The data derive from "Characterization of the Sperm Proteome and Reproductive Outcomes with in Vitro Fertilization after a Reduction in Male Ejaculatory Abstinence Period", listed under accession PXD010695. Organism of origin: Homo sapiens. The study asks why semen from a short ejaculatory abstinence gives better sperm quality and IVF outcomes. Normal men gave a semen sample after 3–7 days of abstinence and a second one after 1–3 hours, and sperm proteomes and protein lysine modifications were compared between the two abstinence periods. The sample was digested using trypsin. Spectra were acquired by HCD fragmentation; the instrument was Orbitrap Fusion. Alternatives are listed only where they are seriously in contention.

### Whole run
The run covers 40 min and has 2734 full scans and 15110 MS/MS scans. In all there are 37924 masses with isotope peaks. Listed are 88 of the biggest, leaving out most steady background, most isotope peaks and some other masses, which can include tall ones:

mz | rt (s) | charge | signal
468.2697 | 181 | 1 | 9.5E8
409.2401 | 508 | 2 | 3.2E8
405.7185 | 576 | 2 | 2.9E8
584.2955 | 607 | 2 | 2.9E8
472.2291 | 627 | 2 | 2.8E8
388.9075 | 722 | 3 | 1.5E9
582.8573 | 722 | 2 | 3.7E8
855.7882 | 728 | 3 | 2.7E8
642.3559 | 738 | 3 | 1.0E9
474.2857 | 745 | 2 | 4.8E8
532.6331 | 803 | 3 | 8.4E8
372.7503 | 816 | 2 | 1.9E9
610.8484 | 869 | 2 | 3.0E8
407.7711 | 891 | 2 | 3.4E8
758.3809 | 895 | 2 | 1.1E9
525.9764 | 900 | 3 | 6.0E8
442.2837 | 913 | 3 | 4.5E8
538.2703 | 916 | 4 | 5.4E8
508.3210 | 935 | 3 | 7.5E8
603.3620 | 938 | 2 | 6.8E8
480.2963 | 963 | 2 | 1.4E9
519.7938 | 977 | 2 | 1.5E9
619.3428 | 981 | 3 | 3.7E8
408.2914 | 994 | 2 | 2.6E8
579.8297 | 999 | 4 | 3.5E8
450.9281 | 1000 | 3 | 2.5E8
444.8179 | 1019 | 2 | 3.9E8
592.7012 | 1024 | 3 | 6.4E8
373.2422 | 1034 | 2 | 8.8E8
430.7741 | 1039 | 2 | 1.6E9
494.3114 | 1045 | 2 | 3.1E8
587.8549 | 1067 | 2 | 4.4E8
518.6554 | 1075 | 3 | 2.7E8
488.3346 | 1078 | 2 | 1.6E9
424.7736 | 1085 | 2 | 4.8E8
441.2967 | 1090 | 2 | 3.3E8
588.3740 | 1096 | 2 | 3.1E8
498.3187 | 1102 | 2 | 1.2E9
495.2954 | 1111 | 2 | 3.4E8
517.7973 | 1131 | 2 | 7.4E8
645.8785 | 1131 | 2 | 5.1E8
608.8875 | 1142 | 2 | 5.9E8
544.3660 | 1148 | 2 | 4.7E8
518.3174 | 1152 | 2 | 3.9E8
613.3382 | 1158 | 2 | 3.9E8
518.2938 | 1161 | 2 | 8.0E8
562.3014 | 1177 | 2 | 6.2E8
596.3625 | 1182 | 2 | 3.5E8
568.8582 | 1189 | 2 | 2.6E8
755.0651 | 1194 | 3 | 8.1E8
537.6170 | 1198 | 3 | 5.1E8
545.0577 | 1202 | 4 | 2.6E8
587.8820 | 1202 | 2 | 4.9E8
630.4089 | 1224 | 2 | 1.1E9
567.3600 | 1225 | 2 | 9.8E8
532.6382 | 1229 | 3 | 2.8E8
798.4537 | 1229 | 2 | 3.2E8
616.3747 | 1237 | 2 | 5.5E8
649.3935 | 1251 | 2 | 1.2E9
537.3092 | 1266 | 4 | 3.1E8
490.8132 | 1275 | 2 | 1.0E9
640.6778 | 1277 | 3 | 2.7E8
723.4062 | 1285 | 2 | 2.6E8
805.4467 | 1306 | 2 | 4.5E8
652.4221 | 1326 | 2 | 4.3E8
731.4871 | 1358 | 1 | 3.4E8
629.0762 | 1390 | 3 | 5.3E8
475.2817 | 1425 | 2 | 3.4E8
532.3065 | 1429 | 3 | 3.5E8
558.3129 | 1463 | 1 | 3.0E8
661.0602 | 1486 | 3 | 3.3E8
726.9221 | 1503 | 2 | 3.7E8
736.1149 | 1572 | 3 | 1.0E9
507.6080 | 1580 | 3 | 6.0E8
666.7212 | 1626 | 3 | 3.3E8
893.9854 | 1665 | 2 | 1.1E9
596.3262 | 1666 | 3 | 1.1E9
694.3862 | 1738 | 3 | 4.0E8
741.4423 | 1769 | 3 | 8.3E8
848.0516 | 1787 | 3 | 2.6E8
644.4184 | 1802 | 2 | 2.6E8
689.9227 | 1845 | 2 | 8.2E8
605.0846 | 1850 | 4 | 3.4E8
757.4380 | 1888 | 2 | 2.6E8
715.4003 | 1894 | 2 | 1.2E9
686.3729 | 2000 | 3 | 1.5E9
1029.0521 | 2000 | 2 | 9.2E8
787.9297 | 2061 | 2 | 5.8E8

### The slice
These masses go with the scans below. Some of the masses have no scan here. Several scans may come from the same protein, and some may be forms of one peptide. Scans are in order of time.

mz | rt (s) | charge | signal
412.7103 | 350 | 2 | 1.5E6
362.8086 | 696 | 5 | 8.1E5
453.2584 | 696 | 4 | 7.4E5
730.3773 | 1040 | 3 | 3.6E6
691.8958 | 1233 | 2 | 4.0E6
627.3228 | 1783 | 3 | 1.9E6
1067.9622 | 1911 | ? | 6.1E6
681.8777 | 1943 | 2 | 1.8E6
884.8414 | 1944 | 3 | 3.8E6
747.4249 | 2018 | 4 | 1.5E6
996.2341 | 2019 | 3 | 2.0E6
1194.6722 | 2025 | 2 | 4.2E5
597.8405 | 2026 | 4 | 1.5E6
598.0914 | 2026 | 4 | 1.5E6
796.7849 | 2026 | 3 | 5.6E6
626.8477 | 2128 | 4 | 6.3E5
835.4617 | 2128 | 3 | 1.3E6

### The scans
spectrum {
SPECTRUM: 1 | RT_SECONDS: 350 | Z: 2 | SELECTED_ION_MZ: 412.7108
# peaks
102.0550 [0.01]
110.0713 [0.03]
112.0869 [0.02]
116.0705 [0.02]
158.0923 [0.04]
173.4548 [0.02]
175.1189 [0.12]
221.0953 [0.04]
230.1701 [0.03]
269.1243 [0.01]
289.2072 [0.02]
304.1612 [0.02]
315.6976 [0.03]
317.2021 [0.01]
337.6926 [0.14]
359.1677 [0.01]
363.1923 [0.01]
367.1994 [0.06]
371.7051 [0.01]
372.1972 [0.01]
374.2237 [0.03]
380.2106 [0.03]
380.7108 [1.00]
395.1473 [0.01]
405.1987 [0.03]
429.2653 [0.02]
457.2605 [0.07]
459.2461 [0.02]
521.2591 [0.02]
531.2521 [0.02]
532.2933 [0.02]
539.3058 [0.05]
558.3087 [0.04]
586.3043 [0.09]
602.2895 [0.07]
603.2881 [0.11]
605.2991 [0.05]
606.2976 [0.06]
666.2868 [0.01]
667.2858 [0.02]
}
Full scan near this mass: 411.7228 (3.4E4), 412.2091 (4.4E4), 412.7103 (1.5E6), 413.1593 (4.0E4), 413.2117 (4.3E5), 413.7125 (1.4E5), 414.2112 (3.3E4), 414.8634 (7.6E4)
Annotation: 102.0550 = imm E | 110.0713 = imm H | 112.0869 = imm R-NH3 | 158.0923 = y1-NH3+ | 175.1189 = y1+ | 304.1612 = y2+ | 521.2591 = b5+
Putative peptide: [Acetyl]-AHRGGER, very weak, 35%

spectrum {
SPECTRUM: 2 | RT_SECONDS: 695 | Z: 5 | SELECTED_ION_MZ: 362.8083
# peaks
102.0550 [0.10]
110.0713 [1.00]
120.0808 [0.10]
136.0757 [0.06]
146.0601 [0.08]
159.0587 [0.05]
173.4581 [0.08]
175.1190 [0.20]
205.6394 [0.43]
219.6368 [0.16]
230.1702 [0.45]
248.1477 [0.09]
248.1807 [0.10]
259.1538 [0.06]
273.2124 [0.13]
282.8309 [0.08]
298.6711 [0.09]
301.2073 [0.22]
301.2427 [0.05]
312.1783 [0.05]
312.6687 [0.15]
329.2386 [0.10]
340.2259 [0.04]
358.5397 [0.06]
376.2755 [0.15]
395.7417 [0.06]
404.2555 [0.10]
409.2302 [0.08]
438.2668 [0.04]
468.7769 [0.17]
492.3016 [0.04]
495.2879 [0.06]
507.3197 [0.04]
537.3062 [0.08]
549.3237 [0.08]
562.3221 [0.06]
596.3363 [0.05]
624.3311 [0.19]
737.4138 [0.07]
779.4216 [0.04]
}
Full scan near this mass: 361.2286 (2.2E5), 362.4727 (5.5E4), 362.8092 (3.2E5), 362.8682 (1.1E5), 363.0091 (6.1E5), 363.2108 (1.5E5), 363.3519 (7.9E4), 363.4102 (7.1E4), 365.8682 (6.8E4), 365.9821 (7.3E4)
Annotation: 102.0550 = imm E | 110.0713 = imm H | 120.0808 = imm F | 175.1190 = y1+ | 219.6368 = b2++ | 230.1702 = tag ion | 248.1477 = b3++ | 273.2124 = a1+ | 301.2073 = b1+ | 312.6687 = b4++ | 340.2259 = y3++ | 358.5397 = y6+++ | 395.7417 = y4-NH3++ | 404.2555 = y4++ | 438.2668 = b2+ | 468.7769 = y5++ | 495.2879 = b3+ | 537.3062 = y6++ | 596.3363 = a4+ | 624.3311 = b4+ | 737.4138 = b5+
Putative peptide: [TMT6plex]-AHGELHEQFK[TMT6plex]R, very strong, 99%

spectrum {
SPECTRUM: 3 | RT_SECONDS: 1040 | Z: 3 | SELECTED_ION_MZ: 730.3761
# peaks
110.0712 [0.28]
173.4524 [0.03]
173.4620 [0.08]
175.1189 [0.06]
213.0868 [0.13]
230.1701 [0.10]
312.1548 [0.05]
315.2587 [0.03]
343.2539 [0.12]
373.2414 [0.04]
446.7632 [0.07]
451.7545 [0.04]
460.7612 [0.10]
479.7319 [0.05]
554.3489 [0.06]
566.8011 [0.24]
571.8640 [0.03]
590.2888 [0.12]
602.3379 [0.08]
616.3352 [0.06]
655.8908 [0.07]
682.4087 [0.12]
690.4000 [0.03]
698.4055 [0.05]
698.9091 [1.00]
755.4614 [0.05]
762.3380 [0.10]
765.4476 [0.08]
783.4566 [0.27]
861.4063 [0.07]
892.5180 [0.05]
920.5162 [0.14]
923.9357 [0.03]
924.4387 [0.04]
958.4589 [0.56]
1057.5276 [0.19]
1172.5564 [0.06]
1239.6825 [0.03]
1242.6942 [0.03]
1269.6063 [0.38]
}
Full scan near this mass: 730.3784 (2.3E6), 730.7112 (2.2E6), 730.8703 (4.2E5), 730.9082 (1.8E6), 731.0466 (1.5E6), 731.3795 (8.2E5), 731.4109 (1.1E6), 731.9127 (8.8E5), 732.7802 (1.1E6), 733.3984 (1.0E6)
Annotation: 110.0712 = imm H | 175.1189 = y1+ | 213.0868 = PD internal | 230.1701 = tag ion | 312.1548 = PDV internal | 315.2587 = a1+ | 343.2539 = b1+ | 451.7545 = b6-H2O++ | 460.7612 = b6++ | 479.7319 = y9++ | 554.3489 = b3+ | 566.8011 = b8++ | 590.2888 = y5+ | 616.3352 = b9++ | 682.4087 = b4+ | 755.4614 = a5+ | 762.3380 = y7+ | 765.4476 = b5-H2O+ | 783.4566 = b5+ | 861.4063 = y8+ | 892.5180 = a6+ | 920.5162 = b6+ | 923.9357 = y17++ | 924.4387 = y17++ iso1 | 958.4589 = y9+ | 1057.5276 = y10+ | 1172.5564 = y11+ | 1269.6063 = y12+
Putative peptide: [TMT6plex]-LPNQTHPDVPVGDESQAR, very strong, 99%

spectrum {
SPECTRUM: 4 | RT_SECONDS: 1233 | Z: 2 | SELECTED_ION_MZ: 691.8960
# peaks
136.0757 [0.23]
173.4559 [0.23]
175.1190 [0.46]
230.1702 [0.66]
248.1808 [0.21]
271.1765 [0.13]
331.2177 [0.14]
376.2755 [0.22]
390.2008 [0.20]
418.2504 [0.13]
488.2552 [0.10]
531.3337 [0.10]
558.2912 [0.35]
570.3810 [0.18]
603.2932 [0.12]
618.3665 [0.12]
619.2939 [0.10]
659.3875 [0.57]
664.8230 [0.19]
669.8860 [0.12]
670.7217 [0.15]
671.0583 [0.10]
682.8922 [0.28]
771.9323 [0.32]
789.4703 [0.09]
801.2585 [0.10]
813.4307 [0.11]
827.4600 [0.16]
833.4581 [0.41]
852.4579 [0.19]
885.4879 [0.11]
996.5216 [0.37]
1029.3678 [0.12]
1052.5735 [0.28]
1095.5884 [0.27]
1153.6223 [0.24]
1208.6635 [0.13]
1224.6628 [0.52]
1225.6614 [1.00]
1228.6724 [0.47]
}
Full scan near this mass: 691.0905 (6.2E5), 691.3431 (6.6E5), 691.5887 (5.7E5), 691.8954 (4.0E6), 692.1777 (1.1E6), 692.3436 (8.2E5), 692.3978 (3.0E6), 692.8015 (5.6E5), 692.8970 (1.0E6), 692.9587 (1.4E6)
Annotation: 136.0757 = imm Y | 175.1190 = y1+ | 230.1702 = tag ion | 271.1765 = y2-NH3+ | 331.2177 = b1+ | 418.2504 = b2+ | 531.3337 = b3+ | 618.3665 = b4+ | 682.8922 = prec-H2O++ | 833.4581 = b6+ | 852.4579 = y7+ | 996.5216 = b7+ | 1052.5735 = y9+ | 1095.5884 = b8+ | 1208.6635 = b9+
Putative peptide: [TMT6plex]-TSISSQYVIR, very strong, 99%

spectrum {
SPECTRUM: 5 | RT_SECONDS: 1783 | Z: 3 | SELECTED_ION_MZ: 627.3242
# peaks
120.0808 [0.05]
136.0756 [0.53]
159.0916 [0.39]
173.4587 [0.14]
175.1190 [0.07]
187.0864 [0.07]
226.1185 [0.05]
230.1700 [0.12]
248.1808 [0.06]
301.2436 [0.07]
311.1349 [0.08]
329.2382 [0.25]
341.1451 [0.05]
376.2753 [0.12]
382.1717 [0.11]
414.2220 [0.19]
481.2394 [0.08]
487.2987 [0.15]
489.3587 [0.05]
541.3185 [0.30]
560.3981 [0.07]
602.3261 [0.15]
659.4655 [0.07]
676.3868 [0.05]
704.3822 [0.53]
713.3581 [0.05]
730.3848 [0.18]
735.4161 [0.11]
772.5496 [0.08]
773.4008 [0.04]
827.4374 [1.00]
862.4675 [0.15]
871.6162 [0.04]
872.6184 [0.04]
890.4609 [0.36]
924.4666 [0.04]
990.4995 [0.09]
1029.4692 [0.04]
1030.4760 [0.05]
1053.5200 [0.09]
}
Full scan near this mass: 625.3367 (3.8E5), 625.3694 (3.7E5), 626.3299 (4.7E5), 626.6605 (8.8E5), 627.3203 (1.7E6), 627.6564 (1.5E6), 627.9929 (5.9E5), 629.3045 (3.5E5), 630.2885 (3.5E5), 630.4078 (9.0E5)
Annotation: 136.0756 = imm Y | 159.0916 = imm W | 175.1190 = y1+ | 226.1185 = PQ internal | 230.1700 = tag ion | 301.2436 = a1+ | 329.2382 = b1+ | 341.1451 = PQD internal | 414.2220 = y7++ | 487.2987 = y4+ | 541.3185 = b3+ | 602.3261 = y5+ | 676.3868 = a4+ | 704.3822 = b4+ | 713.3581 = y6-NH3+ | 730.3848 = y6+ | 827.4374 = y7+ | 862.4675 = a5+ | 890.4609 = b5+ | 990.4995 = y8+ | 1053.5200 = b6+
Putative peptide: [TMT6plex]-VPDYWYPQDLQAR, very strong, 99%

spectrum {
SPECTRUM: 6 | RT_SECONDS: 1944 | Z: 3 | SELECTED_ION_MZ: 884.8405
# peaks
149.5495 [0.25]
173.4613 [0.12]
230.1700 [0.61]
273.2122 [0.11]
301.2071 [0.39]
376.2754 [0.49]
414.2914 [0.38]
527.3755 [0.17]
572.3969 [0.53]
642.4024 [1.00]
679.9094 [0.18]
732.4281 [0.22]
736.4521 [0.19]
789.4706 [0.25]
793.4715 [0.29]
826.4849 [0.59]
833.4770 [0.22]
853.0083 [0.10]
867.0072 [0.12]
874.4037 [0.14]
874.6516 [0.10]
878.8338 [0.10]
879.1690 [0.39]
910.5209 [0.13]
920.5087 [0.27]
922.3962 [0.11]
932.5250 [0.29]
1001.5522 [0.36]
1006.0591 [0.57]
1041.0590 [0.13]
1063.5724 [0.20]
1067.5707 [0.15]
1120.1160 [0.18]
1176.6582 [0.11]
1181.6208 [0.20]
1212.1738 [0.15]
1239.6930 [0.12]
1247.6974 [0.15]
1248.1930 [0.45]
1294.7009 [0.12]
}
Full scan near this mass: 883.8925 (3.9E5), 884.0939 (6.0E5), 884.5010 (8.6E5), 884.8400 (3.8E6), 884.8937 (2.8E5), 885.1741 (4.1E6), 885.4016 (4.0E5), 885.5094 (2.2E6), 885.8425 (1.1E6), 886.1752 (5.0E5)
Annotation: 230.1700 = tag ion | 273.2122 = a1+ | 301.2071 = b1+ | 376.2754 = y1+ | 414.2914 = b2+ | 527.3755 = b3+ | 572.3969 = y3+ | 642.4024 = b4+ | 679.9094 = b8++ | 732.4281 = y4+ | 736.4521 = b9++ | 789.4706 = b5+ | 793.4715 = b10++ | 826.4849 = y10++ | 833.4770 = y5+ | 867.0072 = b11++ | 878.8338 = prec-H2O+++ | 879.1690 = prec-NH3+++ | 910.5209 = b12++ | 920.5087 = y6+ | 932.5250 = y12++ | 1001.5522 = b7+ | 1006.0591 = y13++ | 1041.0590 = b14++ | 1063.5724 = y14++ | 1067.5707 = y7+ | 1120.1160 = y15++ | 1176.6582 = y16++ | 1181.6208 = y8+ | 1294.7009 = y9+
Putative peptide: [TMT6plex]-AILDFPDK[TMT6plex]LNFSTC[Carbamidomethyl]PVK[TMT6plex], very strong, 99%

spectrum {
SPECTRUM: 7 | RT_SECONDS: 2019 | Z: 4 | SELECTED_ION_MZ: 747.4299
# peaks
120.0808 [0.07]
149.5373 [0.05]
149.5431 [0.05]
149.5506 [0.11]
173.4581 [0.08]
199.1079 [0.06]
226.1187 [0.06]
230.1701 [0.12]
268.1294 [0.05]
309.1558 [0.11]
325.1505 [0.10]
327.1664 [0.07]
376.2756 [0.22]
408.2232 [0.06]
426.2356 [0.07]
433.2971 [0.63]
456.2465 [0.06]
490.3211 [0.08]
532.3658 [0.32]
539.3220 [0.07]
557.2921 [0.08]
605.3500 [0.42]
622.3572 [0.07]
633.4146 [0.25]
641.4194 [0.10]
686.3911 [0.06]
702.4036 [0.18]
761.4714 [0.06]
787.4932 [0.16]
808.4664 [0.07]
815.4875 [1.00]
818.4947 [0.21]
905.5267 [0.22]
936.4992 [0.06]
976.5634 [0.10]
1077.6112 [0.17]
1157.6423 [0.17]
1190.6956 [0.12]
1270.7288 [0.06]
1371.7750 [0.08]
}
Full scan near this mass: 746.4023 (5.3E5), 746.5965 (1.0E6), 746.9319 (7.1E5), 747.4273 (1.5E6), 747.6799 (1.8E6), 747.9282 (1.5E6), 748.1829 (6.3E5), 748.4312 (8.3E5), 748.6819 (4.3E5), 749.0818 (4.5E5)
Annotation: 120.0808 = imm F | 199.1079 = PT internal | 226.1187 = PGA internal | 230.1701 = tag ion | 327.1664 = TPGA internal | 376.2756 = y1+ | 426.2356 = PGATV internal | 433.2971 = y2+ | 456.2465 = PTSGI internal | 490.3211 = b2+ | 532.3658 = y3+ | 539.3220 = PGATVL internal | 557.2921 = PTSGIT internal | 605.3500 = b3+ | 633.4146 = y4+ | 702.4036 = b4+ | 761.4714 = y5+ | 787.4932 = a5+ | 808.4664 = y15++ | 815.4875 = b5+ | 818.4947 = y6+ | 905.5267 = y7+ | 976.5634 = y8+ | 1077.6112 = y9+ | 1157.6423 = b9+ | 1190.6956 = y10+ | 1270.7288 = b10+ | 1371.7750 = b11+
Putative peptide: [TMT6plex]-FLDPLPTSGITPGATVLTASGQTVGK[TMT6plex], very strong, 99%

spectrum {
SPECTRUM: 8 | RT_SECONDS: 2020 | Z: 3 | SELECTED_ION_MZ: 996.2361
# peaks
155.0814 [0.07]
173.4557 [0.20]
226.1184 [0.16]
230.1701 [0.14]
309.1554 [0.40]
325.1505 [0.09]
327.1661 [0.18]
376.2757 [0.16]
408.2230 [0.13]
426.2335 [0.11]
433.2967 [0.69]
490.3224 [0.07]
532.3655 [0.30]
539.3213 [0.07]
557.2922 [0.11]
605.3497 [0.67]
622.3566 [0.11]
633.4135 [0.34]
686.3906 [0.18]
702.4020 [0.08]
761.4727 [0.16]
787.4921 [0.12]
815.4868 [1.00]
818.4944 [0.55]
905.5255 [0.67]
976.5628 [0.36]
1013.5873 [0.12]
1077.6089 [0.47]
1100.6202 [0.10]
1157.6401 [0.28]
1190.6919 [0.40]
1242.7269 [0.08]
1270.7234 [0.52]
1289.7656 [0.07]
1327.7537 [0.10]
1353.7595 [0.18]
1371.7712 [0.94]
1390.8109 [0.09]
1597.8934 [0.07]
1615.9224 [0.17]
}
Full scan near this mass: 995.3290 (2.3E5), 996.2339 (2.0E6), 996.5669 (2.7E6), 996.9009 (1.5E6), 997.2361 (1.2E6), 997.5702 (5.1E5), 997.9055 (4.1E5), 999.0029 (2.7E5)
Same neutral mass as scan 7, in a different charge state and at about the same time. Shared peaks include that scan's y3+, y4+, y5+, y6+, y7+, y8+, y9+ and y10+.
Annotation: 155.0814 = PG internal | 226.1184 = PGA internal | 230.1701 = tag ion | 327.1661 = TPGA internal | 376.2757 = y1+ | 426.2335 = PGATV internal | 433.2967 = y2+ | 490.3224 = b2+ | 532.3655 = y3+ | 539.3213 = PGATVL internal | 557.2922 = PTSGIT internal | 605.3497 = b3+ | 633.4135 = y4+ | 702.4020 = b4+ | 761.4727 = y5+ | 787.4921 = a5+ | 815.4868 = b5+ | 818.4944 = y6+ | 905.5255 = y7+ | 976.5628 = y8+ | 1013.5873 = b7+ | 1077.6089 = y9+ | 1100.6202 = b8+ | 1157.6401 = b9+ | 1190.6919 = y10+ | 1242.7269 = a10+ | 1270.7234 = b10+ | 1289.7656 = y11+ | 1353.7595 = b11-H2O+ | 1371.7712 = b11+ | 1390.8109 = y12+ | 1615.9224 = y15+
Putative peptide: [TMT6plex]-FLDPLPTSGITPGATVLTASGQTVGK[TMT6plex], very strong, 99%

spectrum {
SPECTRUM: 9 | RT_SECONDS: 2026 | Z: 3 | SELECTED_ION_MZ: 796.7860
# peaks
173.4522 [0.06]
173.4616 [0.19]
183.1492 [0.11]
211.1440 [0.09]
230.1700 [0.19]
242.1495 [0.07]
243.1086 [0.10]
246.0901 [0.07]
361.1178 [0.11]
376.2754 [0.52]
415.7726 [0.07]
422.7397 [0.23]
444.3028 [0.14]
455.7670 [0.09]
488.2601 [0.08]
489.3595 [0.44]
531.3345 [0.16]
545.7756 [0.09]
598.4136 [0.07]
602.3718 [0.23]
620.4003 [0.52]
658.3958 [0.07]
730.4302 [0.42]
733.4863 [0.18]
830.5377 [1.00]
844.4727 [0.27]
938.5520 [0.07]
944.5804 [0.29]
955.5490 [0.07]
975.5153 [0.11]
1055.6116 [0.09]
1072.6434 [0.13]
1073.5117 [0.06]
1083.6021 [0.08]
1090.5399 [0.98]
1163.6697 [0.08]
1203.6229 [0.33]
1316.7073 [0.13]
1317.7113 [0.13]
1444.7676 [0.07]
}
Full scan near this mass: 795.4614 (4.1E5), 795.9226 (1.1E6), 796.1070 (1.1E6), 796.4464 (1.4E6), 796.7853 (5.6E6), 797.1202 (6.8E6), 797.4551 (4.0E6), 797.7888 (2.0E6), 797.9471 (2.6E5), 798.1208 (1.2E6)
Annotation: 183.1492 = PL-CO internal | 211.1440 = PL internal | 230.1700 = tag ion | 242.1495 = LQ internal | 243.1086 = QN internal | 246.0901 = NM internal | 361.1178 = NMD internal | 376.2754 = y1+ | 415.7726 = y5++ | 444.3028 = b2+ | 489.3595 = y2+ | 531.3345 = b3+ | 602.3718 = b4+ | 620.4003 = y3+ | 730.4302 = b5+ | 733.4863 = y4+ | 830.5377 = y5+ | 844.4727 = b6+ | 944.5804 = y6+ | 975.5153 = b7+ | 1055.6116 = y7-NH3+ | 1072.6434 = y7+ | 1073.5117 = b8-NH3+ | 1090.5399 = b8+ | 1203.6229 = b9+ | 1316.7073 = b10+ | 1317.7113 = b10+ iso1 | 1444.7676 = b11+
Putative peptide: [TMT6plex]-TISAQNMDILQNPLMIK[TMT6plex], very strong, 99%

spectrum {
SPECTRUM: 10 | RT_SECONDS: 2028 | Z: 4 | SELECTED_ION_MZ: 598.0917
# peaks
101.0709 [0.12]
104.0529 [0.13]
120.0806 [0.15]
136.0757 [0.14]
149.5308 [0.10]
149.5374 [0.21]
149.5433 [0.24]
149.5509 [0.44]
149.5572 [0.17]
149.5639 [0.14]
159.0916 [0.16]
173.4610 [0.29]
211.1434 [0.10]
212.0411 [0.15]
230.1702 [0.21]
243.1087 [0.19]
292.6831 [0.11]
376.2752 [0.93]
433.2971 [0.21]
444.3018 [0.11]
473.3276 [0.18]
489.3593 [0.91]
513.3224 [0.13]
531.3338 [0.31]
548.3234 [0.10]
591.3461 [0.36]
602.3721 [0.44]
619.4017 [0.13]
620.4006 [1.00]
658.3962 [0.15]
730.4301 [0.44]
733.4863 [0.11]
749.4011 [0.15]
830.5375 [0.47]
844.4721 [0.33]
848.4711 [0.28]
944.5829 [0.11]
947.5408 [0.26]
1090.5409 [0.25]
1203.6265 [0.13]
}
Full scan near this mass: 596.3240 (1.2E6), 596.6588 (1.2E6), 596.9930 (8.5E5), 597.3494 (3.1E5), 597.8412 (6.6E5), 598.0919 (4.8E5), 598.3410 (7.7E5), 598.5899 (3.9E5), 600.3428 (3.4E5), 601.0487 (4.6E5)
Annotation: 101.0709 = imm Q | 104.0529 = imm M | 211.1434 = PL internal | 230.1702 = tag ion | 243.1087 = QN internal | 376.2752 = y1+ | 444.3018 = b2+ | 489.3593 = y2+ | 513.3224 = b3-H2O+ | 531.3338 = b3+ | 602.3721 = b4+ | 620.4006 = y3+ | 730.4301 = b5+ | 733.4863 = y4+ | 830.5375 = y5+ | 844.4721 = b6+ | 944.5829 = y6+ | 1090.5409 = b8+ | 1203.6265 = b9+
Putative peptide: [TMT6plex]-TISAQNMDILQNPLMIK[TMT6plex] via the M+1 peak, very strong, 99%

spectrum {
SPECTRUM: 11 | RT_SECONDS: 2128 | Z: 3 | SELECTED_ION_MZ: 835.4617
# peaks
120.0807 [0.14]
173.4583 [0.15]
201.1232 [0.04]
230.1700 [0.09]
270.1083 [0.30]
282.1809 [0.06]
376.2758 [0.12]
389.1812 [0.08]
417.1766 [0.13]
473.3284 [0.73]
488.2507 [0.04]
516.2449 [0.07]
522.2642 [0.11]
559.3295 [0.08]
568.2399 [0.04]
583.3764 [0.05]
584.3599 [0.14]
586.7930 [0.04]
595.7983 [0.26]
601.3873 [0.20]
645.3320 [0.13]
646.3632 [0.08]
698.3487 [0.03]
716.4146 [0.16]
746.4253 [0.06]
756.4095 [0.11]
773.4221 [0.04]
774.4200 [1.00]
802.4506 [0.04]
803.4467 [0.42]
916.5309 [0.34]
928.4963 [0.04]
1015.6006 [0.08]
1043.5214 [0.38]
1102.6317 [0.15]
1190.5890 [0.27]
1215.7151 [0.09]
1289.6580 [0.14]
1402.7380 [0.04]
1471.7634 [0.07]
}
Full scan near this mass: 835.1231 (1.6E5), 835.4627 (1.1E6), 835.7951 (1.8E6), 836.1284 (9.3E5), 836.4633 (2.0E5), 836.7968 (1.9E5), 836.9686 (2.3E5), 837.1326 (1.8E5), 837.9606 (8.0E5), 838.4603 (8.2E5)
Annotation: 120.0807 = imm F | 201.1232 = SL internal | 230.1700 = tag ion | 270.1083 = PGD internal | 376.2758 = y1+ | 417.1766 = PGDF internal | 473.3284 = y2+ | 516.2449 = PGDFV internal | 559.3295 = b3+ | 583.3764 = y3-H2O+ | 584.3599 = y3-NH3+ | 601.3873 = y3+ | 646.3632 = b4+ | 716.4146 = y4+ | 746.4253 = a5+ | 756.4095 = b5-H2O+ | 774.4200 = b5+ | 803.4467 = y5+ | 916.5309 = y6+ | 928.4963 = b7+ | 1015.6006 = y7+ | 1043.5214 = b8+ | 1102.6317 = y8+ | 1190.5890 = b9+ | 1215.7151 = y9+ | 1289.6580 = b10+ | 1402.7380 = b11+ | 1471.7634 = b12-H2O+
Putative peptide: [TMT6plex]-ESLSQPGDFVLSVLSDQPK[TMT6plex], very strong, 99%

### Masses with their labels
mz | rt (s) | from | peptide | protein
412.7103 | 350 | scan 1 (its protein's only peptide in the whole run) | [Acetyl]-AHRGGER (only a guess) | KANSL3, if the peptide is right (rests on one peptide)
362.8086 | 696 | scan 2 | [TMT6plex]-AHGELHEQFK[TMT6plex]R | DOCK7
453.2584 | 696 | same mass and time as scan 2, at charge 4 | [TMT6plex]-AHGELHEQFK[TMT6plex]R | DOCK7
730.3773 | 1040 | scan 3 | [TMT6plex]-LPNQTHPDVPVGDESQAR | SARS2
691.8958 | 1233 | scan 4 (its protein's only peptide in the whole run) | [TMT6plex]-TSISSQYVIR | DTWD2 (rests on one peptide)
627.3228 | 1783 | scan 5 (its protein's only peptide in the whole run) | [TMT6plex]-VPDYWYPQDLQAR | GSTT1 (rests on one peptide)
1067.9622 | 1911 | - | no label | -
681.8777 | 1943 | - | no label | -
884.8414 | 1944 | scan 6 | [TMT6plex]-AILDFPDK[TMT6plex]LNFSTC[Carbamidomethyl]PVK[TMT6plex] | HYDIN
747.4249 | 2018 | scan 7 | [TMT6plex]-FLDPLPTSGITPGATVLTASGQTVGK[TMT6plex] | IBA57
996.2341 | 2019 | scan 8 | [TMT6plex]-FLDPLPTSGITPGATVLTASGQTVGK[TMT6plex] | IBA57
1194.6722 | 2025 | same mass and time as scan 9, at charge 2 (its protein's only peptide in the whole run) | [TMT6plex]-TISAQNMDILQNPLMIK[TMT6plex] | NAGA (rests on one peptide)
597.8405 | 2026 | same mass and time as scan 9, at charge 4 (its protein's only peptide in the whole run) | [TMT6plex]-TISAQNMDILQNPLMIK[TMT6plex] | NAGA (rests on one peptide)
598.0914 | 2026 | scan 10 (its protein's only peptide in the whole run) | [TMT6plex]-TISAQNMDILQNPLMIK[TMT6plex] via the M+1 peak | NAGA (rests on one peptide)
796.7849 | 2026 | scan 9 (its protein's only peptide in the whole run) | [TMT6plex]-TISAQNMDILQNPLMIK[TMT6plex] | NAGA (rests on one peptide)
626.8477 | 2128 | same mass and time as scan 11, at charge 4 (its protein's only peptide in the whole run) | [TMT6plex]-ESLSQPGDFVLSVLSDQPK[TMT6plex] | PTPN6 (rests on one peptide)
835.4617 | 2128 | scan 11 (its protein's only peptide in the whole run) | [TMT6plex]-ESLSQPGDFVLSVLSDQPK[TMT6plex] | PTPN6 (rests on one peptide)